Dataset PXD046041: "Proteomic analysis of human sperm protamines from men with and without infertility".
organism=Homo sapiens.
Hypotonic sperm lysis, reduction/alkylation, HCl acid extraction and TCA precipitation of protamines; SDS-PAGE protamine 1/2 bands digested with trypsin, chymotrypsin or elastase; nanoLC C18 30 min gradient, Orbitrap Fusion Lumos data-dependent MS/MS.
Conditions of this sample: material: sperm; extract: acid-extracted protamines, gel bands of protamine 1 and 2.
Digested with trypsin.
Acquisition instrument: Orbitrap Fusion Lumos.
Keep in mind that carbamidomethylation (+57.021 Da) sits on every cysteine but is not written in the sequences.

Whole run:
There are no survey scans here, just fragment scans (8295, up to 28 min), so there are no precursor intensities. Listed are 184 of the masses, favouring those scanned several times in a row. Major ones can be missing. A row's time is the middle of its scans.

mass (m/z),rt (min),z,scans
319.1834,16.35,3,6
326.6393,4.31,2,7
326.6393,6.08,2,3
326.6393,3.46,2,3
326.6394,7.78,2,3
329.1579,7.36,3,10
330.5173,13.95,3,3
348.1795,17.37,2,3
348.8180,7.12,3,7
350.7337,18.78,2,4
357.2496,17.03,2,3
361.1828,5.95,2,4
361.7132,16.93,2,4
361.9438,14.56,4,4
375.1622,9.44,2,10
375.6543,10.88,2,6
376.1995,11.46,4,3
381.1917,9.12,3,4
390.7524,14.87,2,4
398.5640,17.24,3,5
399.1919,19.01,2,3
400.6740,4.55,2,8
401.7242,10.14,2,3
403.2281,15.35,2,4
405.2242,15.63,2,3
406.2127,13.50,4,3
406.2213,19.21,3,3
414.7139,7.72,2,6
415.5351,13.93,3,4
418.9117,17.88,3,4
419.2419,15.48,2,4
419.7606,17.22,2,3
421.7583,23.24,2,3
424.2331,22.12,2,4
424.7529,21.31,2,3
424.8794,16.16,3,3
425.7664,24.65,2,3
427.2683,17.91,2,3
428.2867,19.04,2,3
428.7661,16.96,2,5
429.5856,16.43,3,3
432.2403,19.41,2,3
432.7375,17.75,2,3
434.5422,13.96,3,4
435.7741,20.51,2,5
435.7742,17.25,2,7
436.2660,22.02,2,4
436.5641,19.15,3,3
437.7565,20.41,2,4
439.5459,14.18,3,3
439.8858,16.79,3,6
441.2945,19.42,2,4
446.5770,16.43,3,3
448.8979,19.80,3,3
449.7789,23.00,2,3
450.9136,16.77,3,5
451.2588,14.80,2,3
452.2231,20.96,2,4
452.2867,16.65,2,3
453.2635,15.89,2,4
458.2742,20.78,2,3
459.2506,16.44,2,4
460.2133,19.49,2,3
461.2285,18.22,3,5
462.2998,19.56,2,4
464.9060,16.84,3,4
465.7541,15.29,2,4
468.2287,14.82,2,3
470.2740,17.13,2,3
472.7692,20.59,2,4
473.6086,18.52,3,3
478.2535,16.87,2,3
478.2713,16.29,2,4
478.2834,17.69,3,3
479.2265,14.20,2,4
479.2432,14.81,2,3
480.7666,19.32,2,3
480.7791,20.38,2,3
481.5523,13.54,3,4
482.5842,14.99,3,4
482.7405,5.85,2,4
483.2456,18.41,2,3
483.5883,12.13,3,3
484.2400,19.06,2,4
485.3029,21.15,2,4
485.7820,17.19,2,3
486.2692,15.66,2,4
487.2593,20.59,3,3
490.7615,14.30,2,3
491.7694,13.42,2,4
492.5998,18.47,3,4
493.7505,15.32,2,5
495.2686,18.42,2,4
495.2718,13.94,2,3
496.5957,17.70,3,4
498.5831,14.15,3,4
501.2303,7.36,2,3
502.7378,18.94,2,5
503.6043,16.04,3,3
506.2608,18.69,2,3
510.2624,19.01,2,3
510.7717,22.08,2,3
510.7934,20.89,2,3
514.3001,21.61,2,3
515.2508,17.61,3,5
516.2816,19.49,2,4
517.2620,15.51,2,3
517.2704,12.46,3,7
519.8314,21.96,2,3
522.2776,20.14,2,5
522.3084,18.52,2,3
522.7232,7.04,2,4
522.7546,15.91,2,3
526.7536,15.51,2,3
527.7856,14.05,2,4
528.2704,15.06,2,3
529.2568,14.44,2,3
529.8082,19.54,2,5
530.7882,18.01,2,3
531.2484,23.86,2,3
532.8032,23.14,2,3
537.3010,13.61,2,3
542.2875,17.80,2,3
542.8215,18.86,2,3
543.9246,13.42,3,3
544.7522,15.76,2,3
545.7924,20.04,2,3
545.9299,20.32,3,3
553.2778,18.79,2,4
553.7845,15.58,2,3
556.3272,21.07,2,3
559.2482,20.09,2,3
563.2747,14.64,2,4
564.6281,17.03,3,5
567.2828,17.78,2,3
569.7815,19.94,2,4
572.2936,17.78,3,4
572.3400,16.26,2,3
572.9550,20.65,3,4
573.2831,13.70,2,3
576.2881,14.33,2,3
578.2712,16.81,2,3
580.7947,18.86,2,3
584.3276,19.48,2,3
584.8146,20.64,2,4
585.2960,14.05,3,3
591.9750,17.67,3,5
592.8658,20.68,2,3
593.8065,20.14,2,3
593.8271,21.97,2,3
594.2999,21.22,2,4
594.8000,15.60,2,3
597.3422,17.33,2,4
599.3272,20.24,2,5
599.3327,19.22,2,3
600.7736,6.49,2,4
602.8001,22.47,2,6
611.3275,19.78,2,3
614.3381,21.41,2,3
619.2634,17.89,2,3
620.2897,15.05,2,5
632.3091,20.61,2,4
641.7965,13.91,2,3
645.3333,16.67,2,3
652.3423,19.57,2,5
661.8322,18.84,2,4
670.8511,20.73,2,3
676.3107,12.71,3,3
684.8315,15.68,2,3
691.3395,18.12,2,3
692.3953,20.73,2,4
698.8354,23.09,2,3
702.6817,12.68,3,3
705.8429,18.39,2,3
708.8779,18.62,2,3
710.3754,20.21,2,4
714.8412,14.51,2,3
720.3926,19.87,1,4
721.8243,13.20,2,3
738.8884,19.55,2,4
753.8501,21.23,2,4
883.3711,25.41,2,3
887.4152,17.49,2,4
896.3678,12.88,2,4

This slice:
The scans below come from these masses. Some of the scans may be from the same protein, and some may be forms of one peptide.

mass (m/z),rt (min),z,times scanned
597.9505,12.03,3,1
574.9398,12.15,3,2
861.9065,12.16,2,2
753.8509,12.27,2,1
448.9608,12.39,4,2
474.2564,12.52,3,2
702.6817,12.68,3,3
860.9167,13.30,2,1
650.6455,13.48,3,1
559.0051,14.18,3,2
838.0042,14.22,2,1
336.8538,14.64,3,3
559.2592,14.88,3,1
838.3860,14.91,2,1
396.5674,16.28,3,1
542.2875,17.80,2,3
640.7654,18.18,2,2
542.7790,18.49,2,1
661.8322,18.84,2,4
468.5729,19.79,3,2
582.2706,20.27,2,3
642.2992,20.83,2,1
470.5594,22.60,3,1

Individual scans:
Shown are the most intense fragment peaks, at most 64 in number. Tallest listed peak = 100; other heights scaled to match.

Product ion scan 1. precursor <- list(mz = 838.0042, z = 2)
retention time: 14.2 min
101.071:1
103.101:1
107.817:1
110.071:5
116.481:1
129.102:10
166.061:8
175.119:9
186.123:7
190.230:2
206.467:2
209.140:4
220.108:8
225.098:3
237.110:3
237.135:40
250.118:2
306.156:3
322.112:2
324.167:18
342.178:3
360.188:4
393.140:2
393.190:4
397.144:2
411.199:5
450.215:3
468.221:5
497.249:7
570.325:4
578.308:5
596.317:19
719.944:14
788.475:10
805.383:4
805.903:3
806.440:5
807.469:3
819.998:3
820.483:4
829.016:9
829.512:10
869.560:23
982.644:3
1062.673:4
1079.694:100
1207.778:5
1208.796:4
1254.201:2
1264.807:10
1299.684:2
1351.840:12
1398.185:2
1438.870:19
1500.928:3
Proposed peptide: VHSSGKPIPASVVLKR
Conf.: 0.99
Fragment ions: 110.071 (Imm-H), 175.119 (y1+), 186.123 (int. GK), 209.140 (a2+), 225.098 (int. HS), 237.135 (b2+), 306.156 (b3-H2O+), 324.167 (b3+), 360.188 (int. SSGK), 393.190 (b4-H2O+), 411.199 (b4+), 450.215 (b5-H2O+), 468.221 (b5+), 578.308 (b6-H2O+), 596.317 (b6+), 719.944 (y14++), 788.475 (y15++), 869.560 (y8+), 982.644 (y9+), 1062.673 (y10-NH3+), 1079.694 (y10+), 1207.778 (y11+), 1264.807 (y12+), 1351.840 (y13+), 1438.870 (y14+)

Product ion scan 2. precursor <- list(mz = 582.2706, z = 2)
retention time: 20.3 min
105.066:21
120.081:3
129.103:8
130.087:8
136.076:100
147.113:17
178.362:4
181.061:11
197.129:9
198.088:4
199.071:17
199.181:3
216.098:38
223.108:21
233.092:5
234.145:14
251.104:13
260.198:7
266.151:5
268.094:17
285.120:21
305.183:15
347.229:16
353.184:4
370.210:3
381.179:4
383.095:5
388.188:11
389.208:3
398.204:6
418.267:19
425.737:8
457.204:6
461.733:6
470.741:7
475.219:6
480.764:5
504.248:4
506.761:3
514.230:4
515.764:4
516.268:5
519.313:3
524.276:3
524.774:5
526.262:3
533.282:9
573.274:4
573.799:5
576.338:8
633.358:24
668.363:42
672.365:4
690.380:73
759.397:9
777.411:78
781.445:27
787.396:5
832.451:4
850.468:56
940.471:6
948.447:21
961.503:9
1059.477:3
Proposed peptide: SQS[Phospho]LSYASLK
Conf.: 0.99
Fragment ions: 129.103 (y1-H2O+), 130.087 (y1-NH3+), 136.076 (Imm-Y), 147.113 (y1+), 198.088 (b2-H2O+), 199.071 (b2-NH3+), 216.098 (b2+), 223.108 (int. SY-CO), 233.092 (int. SY-H2O), 251.104 (int. SY), 260.198 (y2+), 285.120 (b3-H3PO4+), 347.229 (y3+), 383.095 (b3+), 398.204 (b4-H3PO4+), 418.267 (y4+), 425.737 (y8-H3PO4++), 533.282 (parent-H3PO4++), 668.363 (y6+), 781.445 (y7+), 850.468 (y8-H3PO4+), 948.447 (y8+), 1059.477 (y9-NH3+)

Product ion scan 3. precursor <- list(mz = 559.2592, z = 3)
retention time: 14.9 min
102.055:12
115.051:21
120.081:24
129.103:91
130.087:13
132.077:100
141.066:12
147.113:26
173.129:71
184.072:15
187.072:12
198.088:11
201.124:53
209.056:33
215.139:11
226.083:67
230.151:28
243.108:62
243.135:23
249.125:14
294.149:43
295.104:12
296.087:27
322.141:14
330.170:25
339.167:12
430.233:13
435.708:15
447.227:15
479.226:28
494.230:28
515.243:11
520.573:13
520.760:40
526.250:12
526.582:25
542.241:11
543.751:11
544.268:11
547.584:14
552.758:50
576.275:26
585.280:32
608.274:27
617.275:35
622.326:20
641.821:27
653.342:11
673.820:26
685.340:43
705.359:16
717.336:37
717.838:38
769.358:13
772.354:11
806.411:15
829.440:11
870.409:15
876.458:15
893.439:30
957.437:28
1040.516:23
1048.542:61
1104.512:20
Proposed peptide: NQSLEFSTM[Oxidation]KAEM[Oxidation]K
Conf.: 0.99
Fragment ions: 102.055 (Imm-E), 120.081 (Imm-F), 129.103 (y1-H2O+), 130.087 (y1-NH3+), 147.113 (y1+), 226.083 (b2-NH3+), 230.151 (y2-CH4SO+), 243.108 (b2+), 294.149 (y2+), 430.233 (y4-CH4SO+), 435.708 (y7++), 447.227 (y8-CH4SO++), 479.226 (y8++), 494.230 (y4+), 520.760 (y9-CH4SO++), 543.751 (y9-H2O++), 552.758 (y9++), 585.280 (y10-CH4SO++), 608.274 (y10-H2O++), 617.275 (y10++), 622.326 (y5+), 641.821 (y11-CH4SO++), 673.820 (y11++), 685.340 (y12-CH4SO++), 705.359 (y6-CH4SO+), 717.336 (y12++), 717.838 (y12++ M+1), 769.358 (y6+), 772.354 (y13-H2O++), 806.411 (y7-CH4SO+), 870.409 (y7+), 893.439 (y8-CH4SO+), 957.437 (y8+), 1040.516 (y9-CH4SO+), 1104.512 (y9+)

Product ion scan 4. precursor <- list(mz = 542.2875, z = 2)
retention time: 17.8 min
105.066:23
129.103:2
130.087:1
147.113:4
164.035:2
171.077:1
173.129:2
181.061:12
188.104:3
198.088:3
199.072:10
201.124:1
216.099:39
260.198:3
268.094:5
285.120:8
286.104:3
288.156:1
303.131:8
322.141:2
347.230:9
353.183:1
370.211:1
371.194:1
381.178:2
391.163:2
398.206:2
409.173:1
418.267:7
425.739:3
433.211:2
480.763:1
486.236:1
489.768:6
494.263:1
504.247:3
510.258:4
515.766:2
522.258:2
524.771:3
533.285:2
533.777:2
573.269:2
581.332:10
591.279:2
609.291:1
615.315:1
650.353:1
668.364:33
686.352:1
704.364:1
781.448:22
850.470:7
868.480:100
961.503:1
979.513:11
Compared with scan 2, the neutral mass is about 79.97 Da lighter. Recurring here: scan 2's b2+, y1+, y2+, y3+, y4+, y6+ and y7+. Shifted by that mass: that scan's b3+ to 303.131, y8+ to 868.480.
Proposed peptide: SQSLSYASLK
Conf.: 0.99
Fragment ions: 129.103 (y1-H2O+), 130.087 (y1-NH3+), 147.113 (y1+), 173.129 (int. SL-CO), 188.104 (a2+), 198.088 (b2-H2O+), 199.072 (b2-NH3+), 201.124 (int. SL), 216.099 (b2+), 260.198 (y2+), 285.120 (b3-H2O+), 286.104 (b3-NH3+), 288.156 (int. SLS), 303.131 (b3+), 322.141 (int. SYA), 347.230 (y3+), 398.206 (b4-H2O+), 409.173 (int. SYAS), 418.267 (y4+), 425.739 (y8-H2O++), 489.768 (y9-H2O++), 533.285 (parent-H2O++), 533.777 (parent-NH3++), 581.332 (y5+), 650.353 (y6-H2O+), 668.364 (y6+), 781.448 (y7+), 850.470 (y8-H2O+), 868.480 (y8+), 979.513 (y9-NH3+)

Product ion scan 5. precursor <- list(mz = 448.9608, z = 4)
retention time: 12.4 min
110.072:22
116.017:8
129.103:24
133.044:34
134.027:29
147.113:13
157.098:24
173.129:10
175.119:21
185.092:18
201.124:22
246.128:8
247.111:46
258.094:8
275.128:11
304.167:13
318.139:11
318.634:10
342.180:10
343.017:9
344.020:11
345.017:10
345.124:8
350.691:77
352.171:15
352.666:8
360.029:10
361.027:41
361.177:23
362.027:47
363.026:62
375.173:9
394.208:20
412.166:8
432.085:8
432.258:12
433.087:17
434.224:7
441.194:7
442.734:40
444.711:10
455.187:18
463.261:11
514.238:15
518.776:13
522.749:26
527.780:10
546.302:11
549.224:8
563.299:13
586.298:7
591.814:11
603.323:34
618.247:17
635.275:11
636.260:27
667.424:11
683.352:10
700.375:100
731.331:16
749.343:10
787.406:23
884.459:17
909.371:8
Proposed peptide: CLHHSICPSPGNKER with an M+1 precursor
Conf.: 0.90
Fragment ions: 110.072 (Imm-H), 133.044 (a1+), 157.098 (int. PS-CO), 173.129 (int. SI-CO), 175.119 (y1+), 185.092 (int. PS), 201.124 (int. SI), 246.128 (a2+), 275.128 (int. HH), 318.139 (b5++), 342.180 (y6-NH3++), 345.124 (int. CPS), 350.691 (y6++), 394.208 (y7++), 432.258 (y3+), 434.224 (y8-NH3++), 442.734 (y8++), 514.238 (y9-NH3++), 522.749 (y9++), 546.302 (y4+), 586.298 (y5-NH3+), 603.323 (y5+), 635.275 (b5+), 683.352 (y6-NH3+), 700.375 (y6+), 787.406 (y7+), 884.459 (y8+)

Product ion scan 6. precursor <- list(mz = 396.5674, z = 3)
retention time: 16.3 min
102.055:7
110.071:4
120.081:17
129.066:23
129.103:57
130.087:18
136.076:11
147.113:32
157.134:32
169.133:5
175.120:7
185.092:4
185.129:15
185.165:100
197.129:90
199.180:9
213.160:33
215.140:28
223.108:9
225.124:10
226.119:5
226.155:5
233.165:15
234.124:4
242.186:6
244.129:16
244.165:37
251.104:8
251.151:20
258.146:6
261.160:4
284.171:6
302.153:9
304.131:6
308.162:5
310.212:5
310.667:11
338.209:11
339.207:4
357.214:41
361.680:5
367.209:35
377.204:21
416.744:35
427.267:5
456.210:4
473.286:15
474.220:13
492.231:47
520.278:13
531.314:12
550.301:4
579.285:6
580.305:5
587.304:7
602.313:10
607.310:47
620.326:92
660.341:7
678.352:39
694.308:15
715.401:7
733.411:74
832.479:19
Proposed peptide: EIIVIKDTEK
Conf.: 0.99
Fragment ions: 102.055 (a1+), 129.103 (y1-H2O+), 130.087 (y1-NH3+), 147.113 (y1+), 215.140 (a2+), 225.124 (b2-H2O+), 258.146 (y2-H2O+), 302.153 (y5-NH3++), 310.667 (y5++), 338.209 (b3-H2O+), 357.214 (int. IKD), 367.209 (y6++), 377.204 (y3+), 416.744 (y7++), 473.286 (y8++), 474.220 (y4-H2O+), 492.231 (y4+), 602.313 (y5-H2O+), 620.326 (y5+), 715.401 (y6-H2O+), 733.411 (y6+), 832.479 (y7+)

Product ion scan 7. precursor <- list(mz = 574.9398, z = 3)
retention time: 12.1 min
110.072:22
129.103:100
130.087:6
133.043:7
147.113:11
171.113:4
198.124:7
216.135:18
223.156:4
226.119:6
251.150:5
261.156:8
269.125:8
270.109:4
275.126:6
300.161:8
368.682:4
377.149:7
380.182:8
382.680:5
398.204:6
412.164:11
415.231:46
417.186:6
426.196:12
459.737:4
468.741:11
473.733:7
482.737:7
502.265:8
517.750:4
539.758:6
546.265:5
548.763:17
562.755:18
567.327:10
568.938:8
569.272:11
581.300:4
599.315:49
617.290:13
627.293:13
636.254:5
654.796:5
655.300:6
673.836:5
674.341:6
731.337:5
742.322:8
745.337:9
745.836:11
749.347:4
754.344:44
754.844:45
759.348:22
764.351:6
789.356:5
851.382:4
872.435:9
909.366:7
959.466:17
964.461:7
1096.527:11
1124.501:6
Proposed peptide: SKCLHHSICPSPGNK with an M+1 precursor
Conf.: 0.90
Fragment ions: 110.072 (Imm-H), 129.103 (y1-H2O+), 130.087 (y1-NH3+), 133.043 (Imm-C(cam)), 147.113 (y1+), 198.124 (b2-H2O+), 216.135 (b2+), 223.156 (int. LH-CO), 251.150 (int. LH), 261.156 (y2+), 269.125 (int. PGN), 275.126 (int. HH), 300.161 (y6++), 380.182 (y7++), 398.204 (y4-NH3+), 415.231 (y4+), 417.186 (b7-NH3++), 473.733 (b8-NH3++), 502.265 (y5+), 539.758 (y10-H2O++), 548.763 (y10++), 568.938 (parent-NH3+++), 569.272 (parent-NH3+++ M+1), 581.300 (y6-H2O+), 599.315 (y6+), 617.290 (y11++), 673.836 (y12++), 674.341 (y12++ M+1), 731.337 (b13++), 742.322 (y7-NH3+), 745.337 (y13-NH3++), 745.836 (y13-NH3++ M+1), 759.348 (y7+), 872.435 (y8+), 959.466 (y9+), 1096.527 (y10+)

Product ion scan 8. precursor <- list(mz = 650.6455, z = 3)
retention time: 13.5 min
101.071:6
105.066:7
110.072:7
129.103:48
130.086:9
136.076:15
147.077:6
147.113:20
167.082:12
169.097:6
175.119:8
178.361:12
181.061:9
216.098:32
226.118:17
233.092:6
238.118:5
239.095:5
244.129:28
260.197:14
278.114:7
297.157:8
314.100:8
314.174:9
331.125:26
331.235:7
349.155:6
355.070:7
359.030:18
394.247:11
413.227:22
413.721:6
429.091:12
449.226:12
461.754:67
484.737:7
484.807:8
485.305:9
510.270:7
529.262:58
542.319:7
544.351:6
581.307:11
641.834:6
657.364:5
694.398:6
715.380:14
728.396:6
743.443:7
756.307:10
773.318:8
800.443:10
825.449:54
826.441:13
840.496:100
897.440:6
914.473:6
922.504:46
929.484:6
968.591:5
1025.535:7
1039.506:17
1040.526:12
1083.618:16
Proposed peptide: NTNNNQSPSAPPAKPPSTQ
Conf.: 0.90
Fragment ions: 101.071 (Imm-Q), 147.077 (y1+), 216.098 (b2+), 394.247 (int. PPAK), 413.227 (y8++), 461.754 (y9++), 529.262 (y5+), 657.364 (y6+), 728.396 (y7+), 773.318 (b7+), 825.449 (y8+), 922.504 (y9+)

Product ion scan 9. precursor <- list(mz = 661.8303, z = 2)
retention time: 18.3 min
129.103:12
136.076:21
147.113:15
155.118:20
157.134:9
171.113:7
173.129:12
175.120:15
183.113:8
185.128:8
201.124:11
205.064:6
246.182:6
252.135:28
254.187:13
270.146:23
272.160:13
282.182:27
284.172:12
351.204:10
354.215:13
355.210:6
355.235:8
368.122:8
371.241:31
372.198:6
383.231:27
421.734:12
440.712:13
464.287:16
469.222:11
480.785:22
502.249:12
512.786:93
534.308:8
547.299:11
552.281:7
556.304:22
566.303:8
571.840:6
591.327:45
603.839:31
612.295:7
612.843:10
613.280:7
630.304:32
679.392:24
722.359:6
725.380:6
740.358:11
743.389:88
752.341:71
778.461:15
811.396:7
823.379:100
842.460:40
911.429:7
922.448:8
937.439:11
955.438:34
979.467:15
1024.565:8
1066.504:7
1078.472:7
Proposed peptide: LSS[Phospho]LVIQM[Oxidation]AHK
Conf.: 0.98
Fragment ions: 129.103 (y1-H2O+), 147.113 (y1+), 173.129 (a2+), 183.113 (b2-H2O+), 201.124 (b2+), 270.146 (b3-H3PO4+), 284.172 (y2+), 355.210 (y3+), 368.122 (b3+), 372.198 (y6++), 383.231 (b4-H3PO4+), 421.734 (y7++), 502.249 (y4+), 512.786 (y9-H3PO4++), 556.304 (y10-H3PO4++), 566.303 (y5-CH4SO+), 612.843 (parent-H3PO4++), 613.280 (y5-NH3+), 630.304 (y5+), 679.392 (y6-CH4SO+), 743.389 (y6+), 778.461 (y7-CH4SO+), 842.460 (y7+), 1024.565 (y9-H3PO4+)

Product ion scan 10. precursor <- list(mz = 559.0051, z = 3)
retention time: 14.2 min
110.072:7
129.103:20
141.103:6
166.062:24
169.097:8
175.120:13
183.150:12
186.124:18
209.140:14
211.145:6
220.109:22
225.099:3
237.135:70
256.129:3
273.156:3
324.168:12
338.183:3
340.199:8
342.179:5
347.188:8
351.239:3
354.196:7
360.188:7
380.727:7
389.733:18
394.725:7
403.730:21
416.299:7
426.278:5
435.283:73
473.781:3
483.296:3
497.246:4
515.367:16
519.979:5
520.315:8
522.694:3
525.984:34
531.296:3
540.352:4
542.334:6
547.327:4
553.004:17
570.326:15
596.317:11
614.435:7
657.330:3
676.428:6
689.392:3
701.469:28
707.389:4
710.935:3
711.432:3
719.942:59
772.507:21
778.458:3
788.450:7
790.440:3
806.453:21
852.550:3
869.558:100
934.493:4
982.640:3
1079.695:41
The same neutral mass as scan 1, at another charge and at about the same time. Recurring here: scan 1's b2+, b3+, b6+, y1+, y8+, y9+, y10+ and y14++.
Proposed peptide: VHSSGKPIPASVVLKR
Conf.: 0.99
Fragment ions: 110.072 (Imm-H), 141.103 (int. PA-CO), 169.097 (int. PA), 175.120 (y1+), 183.150 (int. PI-CO), 186.124 (int. GK), 209.140 (a2+), 211.145 (int. PI), 225.099 (int. HS), 237.135 (b2+), 256.129 (int. PAS), 273.156 (int. SGK), 324.168 (b3+), 338.183 (b7-H2O++), 347.188 (b7++), 351.239 (y6++), 360.188 (int. SSGK), 394.725 (b8-H2O++), 403.730 (b8++), 416.299 (y3+), 426.278 (y8-H2O++), 435.283 (y8++), 515.367 (y4+), 525.984 (y15+++), 531.296 (b11++), 540.352 (y10++), 553.004 (parent-H2O+++), 596.317 (b6+), 614.435 (y5+), 676.428 (y13++), 701.469 (y6+), 710.935 (y14-H2O++), 711.432 (y14-NH3++), 719.942 (y14++), 772.507 (y7+), 778.458 (a8+), 788.450 (b8-H2O+), 806.453 (b8+), 869.558 (y8+), 982.640 (y9+), 1079.695 (y10+)

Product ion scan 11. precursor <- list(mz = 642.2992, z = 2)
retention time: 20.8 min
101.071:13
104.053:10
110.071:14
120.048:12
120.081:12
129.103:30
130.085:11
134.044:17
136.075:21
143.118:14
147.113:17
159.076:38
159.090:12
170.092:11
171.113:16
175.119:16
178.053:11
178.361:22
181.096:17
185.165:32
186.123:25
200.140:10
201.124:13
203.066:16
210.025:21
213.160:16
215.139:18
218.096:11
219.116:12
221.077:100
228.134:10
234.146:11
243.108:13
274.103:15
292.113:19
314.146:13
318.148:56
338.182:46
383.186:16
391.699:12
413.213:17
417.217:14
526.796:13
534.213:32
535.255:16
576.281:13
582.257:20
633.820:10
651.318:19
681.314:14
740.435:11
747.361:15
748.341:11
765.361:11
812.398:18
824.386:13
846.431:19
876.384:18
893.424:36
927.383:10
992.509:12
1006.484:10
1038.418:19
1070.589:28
Proposed peptide: GLM[Oxidation]VYANQVASD
Conf.: 0.99
Fragment ions: 101.071 (Imm-Q), 104.053 (Imm-M), 134.044 (y1+), 136.075 (Imm-Y), 143.118 (a2+), 171.113 (b2+), 203.066 (y2-H2O+), 221.077 (y2+), 274.103 (y3-H2O+), 292.113 (y3+), 314.146 (int. ANQ), 318.148 (b3+), 413.213 (int. ANQV), 417.217 (b4+), 651.318 (b6+), 748.341 (b7-NH3+), 765.361 (b7+), 893.424 (b8+)

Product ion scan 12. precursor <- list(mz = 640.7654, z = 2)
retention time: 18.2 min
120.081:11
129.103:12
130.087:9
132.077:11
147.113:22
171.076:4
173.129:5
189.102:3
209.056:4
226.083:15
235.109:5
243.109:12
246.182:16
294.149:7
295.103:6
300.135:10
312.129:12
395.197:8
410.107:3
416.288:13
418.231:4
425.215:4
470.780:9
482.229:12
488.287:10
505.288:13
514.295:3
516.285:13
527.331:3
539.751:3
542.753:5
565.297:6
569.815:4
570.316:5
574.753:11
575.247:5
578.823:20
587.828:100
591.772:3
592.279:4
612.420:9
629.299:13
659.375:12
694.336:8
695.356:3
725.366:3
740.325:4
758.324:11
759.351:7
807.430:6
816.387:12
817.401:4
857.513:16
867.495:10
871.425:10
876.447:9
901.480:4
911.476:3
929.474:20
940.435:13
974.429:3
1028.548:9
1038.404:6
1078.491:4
Against scan 3, this peptide measures about 395.24 Da lighter. Shared peaks include scan 3's b2+, y1+ and y2+.
Proposed peptide: NQS[Phospho]LEFSTM[Oxidation]K
Conf.: 0.99
Fragment ions: 120.081 (Imm-F), 129.103 (y1-H2O+), 130.087 (y1-NH3+), 147.113 (y1+), 226.083 (b2-NH3+), 243.109 (b2+), 294.149 (y2+), 312.129 (b3-H3PO4+), 395.197 (y3+), 410.107 (b3+), 418.231 (y4-CH4SO+), 425.215 (b4-H3PO4+), 482.229 (y4+), 565.297 (y5-CH4SO+), 591.772 (parent-H3PO4++), 592.279 (parent-H3PO4++ M+1), 629.299 (y5+), 740.325 (y6-H2O+), 807.430 (y7-CH4SO+), 871.425 (y7+), 974.429 (y8-CH4SO+)

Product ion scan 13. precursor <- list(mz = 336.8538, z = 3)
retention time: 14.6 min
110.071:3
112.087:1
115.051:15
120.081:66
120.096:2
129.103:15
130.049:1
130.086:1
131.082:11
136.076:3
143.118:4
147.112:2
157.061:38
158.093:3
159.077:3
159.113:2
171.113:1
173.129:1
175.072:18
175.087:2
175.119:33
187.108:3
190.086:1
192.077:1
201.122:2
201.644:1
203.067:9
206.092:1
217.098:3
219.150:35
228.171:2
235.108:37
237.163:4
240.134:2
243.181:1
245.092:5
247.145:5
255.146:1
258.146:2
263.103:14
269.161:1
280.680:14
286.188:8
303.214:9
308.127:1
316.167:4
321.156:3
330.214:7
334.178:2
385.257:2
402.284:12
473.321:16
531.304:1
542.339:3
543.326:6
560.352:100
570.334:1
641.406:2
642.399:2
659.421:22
Proposed peptide: SDFVSAVKR
Conf.: 0.99
Fragment ions: 112.087 (Imm-R-NH3), 120.081 (Imm-F), 131.082 (int. SA-CO), 143.118 (int. AV-CO), 158.093 (y1-NH3+), 159.077 (int. SA), 159.113 (int. VS-CO), 171.113 (int. AV), 175.072 (a2+), 175.119 (y1+), 187.108 (int. VS), 201.644 (y3++), 203.067 (b2+), 219.150 (int. FV-CO), 228.171 (int. VK), 235.108 (int. DF-CO), 237.163 (y4++), 240.134 (int. VSA-H2O), 247.145 (int. FV), 258.146 (int. VSA), 263.103 (int. DF), 280.680 (y5++), 286.188 (y2-NH3+), 303.214 (y2+), 316.167 (int. FVS-H2O), 330.214 (y6++), 334.178 (int. FVS), 385.257 (y3-NH3+), 402.284 (y3+), 473.321 (y4+), 542.339 (y5-H2O+), 543.326 (y5-NH3+), 560.352 (y5+), 641.406 (y6-H2O+), 642.399 (y6-NH3+), 659.421 (y6+)

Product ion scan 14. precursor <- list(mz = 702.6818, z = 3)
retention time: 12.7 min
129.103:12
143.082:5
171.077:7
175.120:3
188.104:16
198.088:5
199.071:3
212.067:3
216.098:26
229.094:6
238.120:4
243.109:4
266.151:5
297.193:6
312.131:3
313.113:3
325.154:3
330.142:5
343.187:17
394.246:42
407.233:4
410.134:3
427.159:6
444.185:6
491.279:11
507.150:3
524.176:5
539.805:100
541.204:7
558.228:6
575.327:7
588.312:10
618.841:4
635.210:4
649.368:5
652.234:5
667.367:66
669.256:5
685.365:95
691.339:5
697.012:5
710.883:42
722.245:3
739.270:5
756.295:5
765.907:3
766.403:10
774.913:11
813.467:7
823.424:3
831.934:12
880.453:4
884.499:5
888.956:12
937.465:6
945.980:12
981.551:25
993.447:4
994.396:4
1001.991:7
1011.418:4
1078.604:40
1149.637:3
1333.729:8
Against scan 8, the neutral mass is about 156.11 Da heavier. Recurring here: scan 8's b2+. Moved by the same mass, divided by the ion's charge: scan 8's y5+ to 685.365 (y6+ here), y6+ to 813.467 (y7+ here), y7+ to 884.499 (y8+ here), y8+ to 981.551 (y9+ here), y8++ to 491.279 (y9++ here).
Proposed peptide: NTNNNQSPSAPPAKPPSTQR
Conf.: 0.99
Fragment ions: 175.120 (y1+), 188.104 (a2+), 198.088 (b2-H2O+), 199.071 (b2-NH3+), 216.098 (b2+), 229.094 (int. NN), 243.109 (int. NQ), 266.151 (int. APP), 297.193 (int. PAK), 312.131 (b3-H2O+), 313.113 (b3-NH3+), 330.142 (b3+), 343.187 (y6++), 394.246 (int. PPAK), 407.233 (y7++), 427.159 (b4-NH3+), 444.185 (b4+), 491.279 (y9++), 539.805 (y10++), 541.204 (b5-NH3+), 558.228 (b5+), 575.327 (y11++), 588.312 (y5+), 618.841 (y12++), 667.367 (y13++), 669.256 (b6-NH3+), 685.365 (y6+), 697.012 (parent-NH3+++), 710.883 (y14++), 756.295 (b7-NH3+), 765.907 (y15-H2O++), 766.403 (y15-NH3++), 774.913 (y15++), 813.467 (y7+), 823.424 (y16-NH3++), 831.934 (y16++), 884.499 (y8+), 888.956 (y17++), 937.465 (y18-NH3++), 945.980 (y18++), 981.551 (y9+), 1011.418 (b10-NH3+), 1078.604 (y10+), 1149.637 (y11+), 1333.729 (y13+)

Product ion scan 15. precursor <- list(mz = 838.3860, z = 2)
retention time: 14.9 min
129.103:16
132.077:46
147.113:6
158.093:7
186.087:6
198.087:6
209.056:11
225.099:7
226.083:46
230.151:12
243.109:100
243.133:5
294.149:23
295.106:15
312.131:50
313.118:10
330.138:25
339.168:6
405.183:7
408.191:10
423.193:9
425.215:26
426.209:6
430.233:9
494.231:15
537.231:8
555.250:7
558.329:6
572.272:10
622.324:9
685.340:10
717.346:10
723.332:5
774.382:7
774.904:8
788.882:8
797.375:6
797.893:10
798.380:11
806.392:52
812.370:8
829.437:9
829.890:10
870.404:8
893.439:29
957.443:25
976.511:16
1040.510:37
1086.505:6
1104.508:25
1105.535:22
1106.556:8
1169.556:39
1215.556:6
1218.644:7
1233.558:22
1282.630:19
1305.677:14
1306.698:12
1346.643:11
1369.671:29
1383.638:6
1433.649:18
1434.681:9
Same neutral mass as scan 3, in a different charge state and at about the same time. The peaks in common include scan 3's y1+, y2+, y4+, y5+, y7+, y8+, y9+ and y12++.
Proposed peptide: NQSLEFSTM[Oxidation]KAEM[Oxidation]K
Conf.: 0.99
Fragment ions: 129.103 (y1-H2O+), 147.113 (y1+), 225.099 (b2-H2O+), 226.083 (b2-NH3+), 230.151 (y2-CH4SO+), 243.109 (b2+), 243.133 (int. LE), 294.149 (y2+), 312.131 (b3-H2O+), 313.118 (b3-NH3+), 330.138 (b3+), 405.183 (y3-H2O+), 423.193 (y3+), 425.215 (b4-H2O+), 430.233 (y4-CH4SO+), 494.231 (y4+), 555.250 (b5-NH3+), 558.329 (y5-CH4SO+), 572.272 (b5+), 622.324 (y5+), 685.340 (y12-CH4SO++), 717.346 (y12++), 806.392 (parent-CH4SO++), 870.404 (y7+), 893.439 (y8-CH4SO+), 957.443 (y8+), 1040.510 (y9-CH4SO+), 1086.505 (y9-H2O+), 1104.508 (y9+), 1169.556 (y10-CH4SO+), 1215.556 (y10-H2O+), 1233.558 (y10+), 1282.630 (y11-CH4SO+), 1346.643 (y11+), 1369.671 (y12-CH4SO+), 1433.649 (y12+)

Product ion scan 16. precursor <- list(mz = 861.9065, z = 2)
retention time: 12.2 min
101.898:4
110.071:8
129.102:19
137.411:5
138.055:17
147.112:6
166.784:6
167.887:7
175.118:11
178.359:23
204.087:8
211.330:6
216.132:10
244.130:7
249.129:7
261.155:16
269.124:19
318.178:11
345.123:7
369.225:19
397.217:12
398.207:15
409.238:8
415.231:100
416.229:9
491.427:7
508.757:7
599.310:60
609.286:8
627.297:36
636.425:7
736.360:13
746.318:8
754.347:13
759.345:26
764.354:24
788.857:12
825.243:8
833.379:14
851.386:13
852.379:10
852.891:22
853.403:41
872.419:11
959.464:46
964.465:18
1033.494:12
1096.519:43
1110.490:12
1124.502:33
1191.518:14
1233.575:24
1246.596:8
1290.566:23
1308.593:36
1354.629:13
Proposed peptide: SKCLHHSICPSPGNK with an M+1 precursor
Conf.: 0.90
Fragment ions: 110.071 (Imm-H), 129.102 (y1-H2O+), 147.112 (y1+), 216.132 (b2+), 244.130 (y2-NH3+), 261.155 (y2+), 269.124 (int. PGN), 318.178 (y3+), 345.123 (int. CPS), 397.217 (y4-H2O+), 398.207 (y4-NH3+), 415.231 (y4+), 599.310 (y6+), 609.286 (b5-NH3+), 759.345 (y7+), 833.379 (b7-NH3+), 852.891 (parent-NH3++), 872.419 (y8+), 959.464 (y9+), 1096.519 (y10+), 1233.575 (y11+), 1290.566 (b11-NH3+)

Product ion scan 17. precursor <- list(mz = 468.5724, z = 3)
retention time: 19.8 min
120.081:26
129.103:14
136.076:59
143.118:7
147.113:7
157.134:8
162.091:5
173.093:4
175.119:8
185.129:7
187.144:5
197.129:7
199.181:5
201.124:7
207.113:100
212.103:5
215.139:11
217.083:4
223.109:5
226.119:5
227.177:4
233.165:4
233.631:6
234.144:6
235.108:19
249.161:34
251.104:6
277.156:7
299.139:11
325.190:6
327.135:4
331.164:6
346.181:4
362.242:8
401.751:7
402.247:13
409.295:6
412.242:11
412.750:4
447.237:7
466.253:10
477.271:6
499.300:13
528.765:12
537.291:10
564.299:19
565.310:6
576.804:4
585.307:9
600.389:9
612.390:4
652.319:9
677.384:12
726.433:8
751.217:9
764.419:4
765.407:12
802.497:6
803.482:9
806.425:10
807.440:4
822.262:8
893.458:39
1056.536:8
Proposed peptide: SFLYSELSN[Deamidated]KSK
Conf.: 0.99
Fragment ions: 120.081 (Imm-F), 129.103 (y1-H2O+), 136.076 (Imm-Y), 147.113 (y1+), 201.124 (int. LS), 207.113 (a2+), 217.083 (int. SE), 223.109 (int. YS-CO), 234.144 (y2+), 235.108 (b2+), 249.161 (int. LY-CO), 251.104 (int. YS), 277.156 (int. LY), 331.164 (int. SN[Deamidated]K), 362.242 (y3+), 447.237 (y8++), 477.271 (y4+), 528.765 (y9++), 564.299 (y5+), 585.307 (y10++), 677.384 (y6+), 806.425 (y7+), 893.458 (y8+)

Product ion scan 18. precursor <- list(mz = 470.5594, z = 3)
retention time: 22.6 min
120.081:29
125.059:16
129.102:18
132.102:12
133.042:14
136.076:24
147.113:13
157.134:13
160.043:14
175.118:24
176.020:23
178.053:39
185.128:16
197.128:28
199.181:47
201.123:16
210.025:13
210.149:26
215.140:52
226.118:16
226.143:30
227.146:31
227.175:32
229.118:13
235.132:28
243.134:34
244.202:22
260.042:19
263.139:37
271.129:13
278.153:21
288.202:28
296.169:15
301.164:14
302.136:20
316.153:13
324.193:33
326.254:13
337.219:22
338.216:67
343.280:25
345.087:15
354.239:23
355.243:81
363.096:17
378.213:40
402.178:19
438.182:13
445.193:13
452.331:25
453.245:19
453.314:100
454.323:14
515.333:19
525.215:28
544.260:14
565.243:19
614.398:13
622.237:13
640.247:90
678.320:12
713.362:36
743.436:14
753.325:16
Proposed peptide: EIVSDLIDSCMK
Conf.: 0.99
Fragment ions: 129.102 (y1-H2O+), 133.042 (Imm-C(cam)), 147.113 (y1+), 215.140 (a2+), 243.134 (b2+), 278.153 (y2+), 324.193 (b3-H2O+), 438.182 (y3+), 525.215 (y4+), 544.260 (b5+), 622.237 (y5-H2O+), 640.247 (y5+), 753.325 (y6+)

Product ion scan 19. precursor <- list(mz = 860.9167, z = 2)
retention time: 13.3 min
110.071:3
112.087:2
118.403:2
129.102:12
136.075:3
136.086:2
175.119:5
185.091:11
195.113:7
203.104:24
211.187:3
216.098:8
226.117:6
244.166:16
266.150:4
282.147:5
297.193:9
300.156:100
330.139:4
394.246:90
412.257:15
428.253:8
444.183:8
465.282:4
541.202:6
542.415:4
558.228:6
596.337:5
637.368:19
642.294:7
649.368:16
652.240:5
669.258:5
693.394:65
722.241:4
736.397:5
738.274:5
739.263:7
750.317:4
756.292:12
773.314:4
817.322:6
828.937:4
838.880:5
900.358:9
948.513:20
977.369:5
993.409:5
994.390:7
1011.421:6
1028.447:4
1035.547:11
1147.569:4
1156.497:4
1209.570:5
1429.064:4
Compared with scan 8, the neutral mass is about 229.10 Da lighter. The peaks in common include that scan's b2+ and b7+. Moved by the same mass: scan 8's y9+ to 693.394 (y7+ here).
Proposed peptide: NTNNNQSPSAPPAKPPS
Conf.: 0.99
Fragment ions: 185.091 (y2-H2O+), 195.113 (int. PP), 203.104 (y2+), 216.098 (b2+), 266.150 (int. APP), 282.147 (y3-H2O+), 297.193 (int. PAK), 300.156 (y3+), 330.139 (b3+), 394.246 (int. PPAK), 428.253 (y4+), 444.183 (b4+), 541.202 (b5-NH3+), 558.228 (b5+), 596.337 (y6+), 669.258 (b6-NH3+), 693.394 (y7+), 756.292 (b7-NH3+), 773.314 (b7+), 948.513 (y10+), 1011.421 (b10-NH3+), 1028.447 (b10+), 1035.547 (y11+)

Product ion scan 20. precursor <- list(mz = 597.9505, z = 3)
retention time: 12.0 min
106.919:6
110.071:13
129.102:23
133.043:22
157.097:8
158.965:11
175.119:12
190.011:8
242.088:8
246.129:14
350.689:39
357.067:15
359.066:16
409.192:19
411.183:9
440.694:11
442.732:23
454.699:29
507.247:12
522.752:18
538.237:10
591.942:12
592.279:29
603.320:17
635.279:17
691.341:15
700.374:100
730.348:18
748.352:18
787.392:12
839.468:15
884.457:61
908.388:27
Proposed peptide: CLHHSICPSPGNKER
Conf.: 0.99
Fragment ions: 110.071 (Imm-H), 133.043 (a1+), 175.119 (y1+), 246.129 (a2+), 350.689 (y6++), 411.183 (b3+), 442.732 (y8++), 454.699 (b7++), 522.752 (y9++), 591.942 (parent-H2O+++), 592.279 (parent-NH3+++), 603.320 (y5+), 635.279 (b5+), 691.341 (y12++), 700.374 (y6+), 730.348 (b6-H2O+), 748.352 (b6+), 787.392 (y7+), 884.457 (y8+), 908.388 (b7+)

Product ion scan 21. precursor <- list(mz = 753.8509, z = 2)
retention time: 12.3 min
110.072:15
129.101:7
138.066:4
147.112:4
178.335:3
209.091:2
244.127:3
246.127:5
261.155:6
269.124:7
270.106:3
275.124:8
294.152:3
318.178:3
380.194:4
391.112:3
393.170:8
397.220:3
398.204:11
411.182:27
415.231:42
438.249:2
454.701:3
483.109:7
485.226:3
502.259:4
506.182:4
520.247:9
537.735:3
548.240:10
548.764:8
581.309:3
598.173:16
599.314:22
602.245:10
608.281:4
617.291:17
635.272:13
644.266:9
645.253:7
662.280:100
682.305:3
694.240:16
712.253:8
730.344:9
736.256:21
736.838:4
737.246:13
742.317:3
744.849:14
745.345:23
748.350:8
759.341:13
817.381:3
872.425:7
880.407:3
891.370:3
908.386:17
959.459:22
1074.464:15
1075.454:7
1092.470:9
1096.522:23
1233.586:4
Compared with scan 20, this peptide measures about 285.14 Da lighter. Recurring here: that scan's b3+, b5+, b6+, b7+ and b7++. Shifted by that mass, divided by the ion's charge: scan 20's y5+ to 318.178 (y3+ here), y6+ to 415.231 (y4+ here), y7+ to 502.259 (y5+ here), y8+ to 599.314 (y6+ here), y12++ to 548.764 (y10++ here).
Proposed peptide: CLHHSICPSPGNK
Conf.: 0.99
Fragment ions: 110.072 (Imm-H), 129.101 (y1-H2O+), 147.112 (y1+), 244.127 (y2-NH3+), 246.127 (a2+), 261.155 (y2+), 269.124 (int. PGN), 275.124 (int. HH), 318.178 (y3+), 393.170 (b3-H2O+), 397.220 (y4-H2O+), 398.204 (y4-NH3+), 411.182 (b3+), 415.231 (y4+), 454.701 (b7++), 485.226 (y5-NH3+), 502.259 (y5+), 520.247 (a4+), 537.735 (b9-H2O++), 548.240 (b4+), 548.764 (y10++), 581.309 (y6-H2O+), 599.314 (y6+), 608.281 (y11-H2O++), 617.291 (y11++), 635.272 (b5+), 730.344 (b6-H2O+), 742.317 (y7-NH3+), 744.849 (parent-H2O++), 745.345 (parent-NH3++), 748.350 (b6+), 759.341 (y7+), 872.425 (y8+), 908.386 (b7+), 959.459 (y9+), 1074.464 (b9-H2O+), 1092.470 (b9+), 1096.522 (y10+), 1233.586 (y11+)

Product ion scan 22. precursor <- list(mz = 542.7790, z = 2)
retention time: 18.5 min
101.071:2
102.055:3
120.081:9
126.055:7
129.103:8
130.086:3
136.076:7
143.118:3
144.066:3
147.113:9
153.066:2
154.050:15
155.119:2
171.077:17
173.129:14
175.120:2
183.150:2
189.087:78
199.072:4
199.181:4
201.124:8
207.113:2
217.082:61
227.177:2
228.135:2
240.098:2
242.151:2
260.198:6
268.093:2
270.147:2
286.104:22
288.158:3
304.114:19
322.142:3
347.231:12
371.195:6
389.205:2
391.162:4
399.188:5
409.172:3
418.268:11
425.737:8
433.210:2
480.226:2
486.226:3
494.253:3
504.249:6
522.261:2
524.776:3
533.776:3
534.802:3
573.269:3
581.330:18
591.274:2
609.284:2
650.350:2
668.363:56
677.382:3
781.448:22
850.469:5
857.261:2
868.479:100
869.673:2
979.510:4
Relative to scan 4, the neutral mass is about 0.98 Da heavier. Recurring here: that scan's y1+, y2+, y3+, y4+, y5+, y6+, y7+ and y8+. Moved by the same mass: that scan's b2+ to 217.082, b3+ to 304.114.
Proposed peptide: SQ[Deamidated]SLSYASLK
Conf.: 0.98
Fragment ions: 129.103 (y1-H2O+), 130.086 (y1-NH3+), 136.076 (Imm-Y), 147.113 (y1+), 173.129 (int. SL-CO), 189.087 (a2+), 199.072 (b2-H2O+), 201.124 (int. SL), 217.082 (b2+), 260.198 (y2+), 270.147 (int. SLS-H2O), 286.104 (b3-H2O+), 288.158 (int. SLS), 304.114 (b3+), 322.142 (int. SYA), 347.231 (y3+), 399.188 (b4-H2O+), 409.172 (int. SYAS), 418.268 (y4+), 425.737 (y8-H2O++), 533.776 (parent-H2O++), 581.330 (y5+), 650.350 (y6-H2O+), 668.363 (y6+), 781.448 (y7+), 850.469 (y8-H2O+), 868.479 (y8+), 979.510 (y9-H2O+)

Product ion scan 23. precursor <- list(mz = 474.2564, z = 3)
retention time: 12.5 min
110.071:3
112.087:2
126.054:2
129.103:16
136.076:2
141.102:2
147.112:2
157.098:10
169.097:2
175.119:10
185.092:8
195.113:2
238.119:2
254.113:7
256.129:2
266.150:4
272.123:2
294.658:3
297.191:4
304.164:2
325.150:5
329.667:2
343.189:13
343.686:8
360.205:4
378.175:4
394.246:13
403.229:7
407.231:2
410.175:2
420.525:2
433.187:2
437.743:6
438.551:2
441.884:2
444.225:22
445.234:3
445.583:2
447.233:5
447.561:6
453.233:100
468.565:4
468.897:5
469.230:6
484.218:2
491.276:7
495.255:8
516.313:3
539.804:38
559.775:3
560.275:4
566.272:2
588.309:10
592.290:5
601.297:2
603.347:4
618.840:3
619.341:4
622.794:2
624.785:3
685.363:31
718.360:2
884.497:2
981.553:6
Relative to scan 14, the neutral mass is about 685.28 Da lighter. The peaks in common include that scan's y6+, y6++, y7++, y8+, y9+, y9++, y10++ and y12++.
Proposed peptide: SPSAPPAKPPSTQR
Conf.: 0.99
Fragment ions: 112.087 (Imm-R-NH3), 157.098 (a2+), 175.119 (y1+), 185.092 (b2+), 238.119 (int. PSA-H2O), 254.113 (b3-H2O+), 256.129 (int. PSA), 266.150 (int. APP), 272.123 (b3+), 294.658 (y5++), 297.191 (int. PAK), 325.150 (b4-H2O+), 343.189 (y6++), 394.246 (int. PPAK), 407.231 (y7++), 491.276 (y9++), 539.804 (y10++), 588.309 (y5+), 618.840 (y12++), 619.341 (y12++ M+1), 685.363 (y6+), 884.497 (y8+), 981.553 (y9+)

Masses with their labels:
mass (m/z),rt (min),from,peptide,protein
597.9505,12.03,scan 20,CLHHSICPSPGNKER,AKAP4
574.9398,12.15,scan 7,SKCLHHSICPSPGNK with an M+1 precursor,AKAP4
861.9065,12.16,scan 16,SKCLHHSICPSPGNK with an M+1 precursor,AKAP4
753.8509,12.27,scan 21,CLHHSICPSPGNK,AKAP4
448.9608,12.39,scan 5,CLHHSICPSPGNKER with an M+1 precursor,AKAP4
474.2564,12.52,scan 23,SPSAPPAKPPSTQR,AKAP4
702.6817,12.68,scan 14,NTNNNQSPSAPPAKPPSTQR,AKAP4
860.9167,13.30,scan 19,NTNNNQSPSAPPAKPPS,AKAP4
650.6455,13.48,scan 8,NTNNNQSPSAPPAKPPSTQ,AKAP4
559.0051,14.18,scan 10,VHSSGKPIPASVVLKR,AKAP4
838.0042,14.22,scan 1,VHSSGKPIPASVVLKR,AKAP4
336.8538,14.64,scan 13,SDFVSAVKR,AKAP4
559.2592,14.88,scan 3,NQSLEFSTM[Oxidation]KAEM[Oxidation]K,AKAP4
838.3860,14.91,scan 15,NQSLEFSTM[Oxidation]KAEM[Oxidation]K,AKAP4
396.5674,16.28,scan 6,EIIVIKDTEK,AKAP4
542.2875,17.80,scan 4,SQSLSYASLK,AKAP4
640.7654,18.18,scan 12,NQS[Phospho]LEFSTM[Oxidation]K,AKAP4
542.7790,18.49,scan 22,SQ[Deamidated]SLSYASLK,AKAP4
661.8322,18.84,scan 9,LSS[Phospho]LVIQM[Oxidation]AHK,AKAP4
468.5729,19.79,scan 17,SFLYSELSN[Deamidated]KSK,AKAP4
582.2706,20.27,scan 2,SQS[Phospho]LSYASLK,AKAP4
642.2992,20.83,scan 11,GLM[Oxidation]VYANQVASD,AKAP4
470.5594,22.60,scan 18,EIVSDLIDSCMK,AKAP4

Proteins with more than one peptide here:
- Scans 1, 2, 3, 4, 5, 6, 7, 8, 9, 10, 11, 12, 13, 14, 15, 16, 17, 18, 19, 20, 21, 22 and 23: 17 peptides of A-kinase anchor protein 4 (AKAP4, Q5JQC9). These scans cover residues 78-87, 184-203, 224-234, 244-260, 300-311, 332-343, 354-369, 377-388, 401-409, 443-452 and 462-475 of its 854 residues.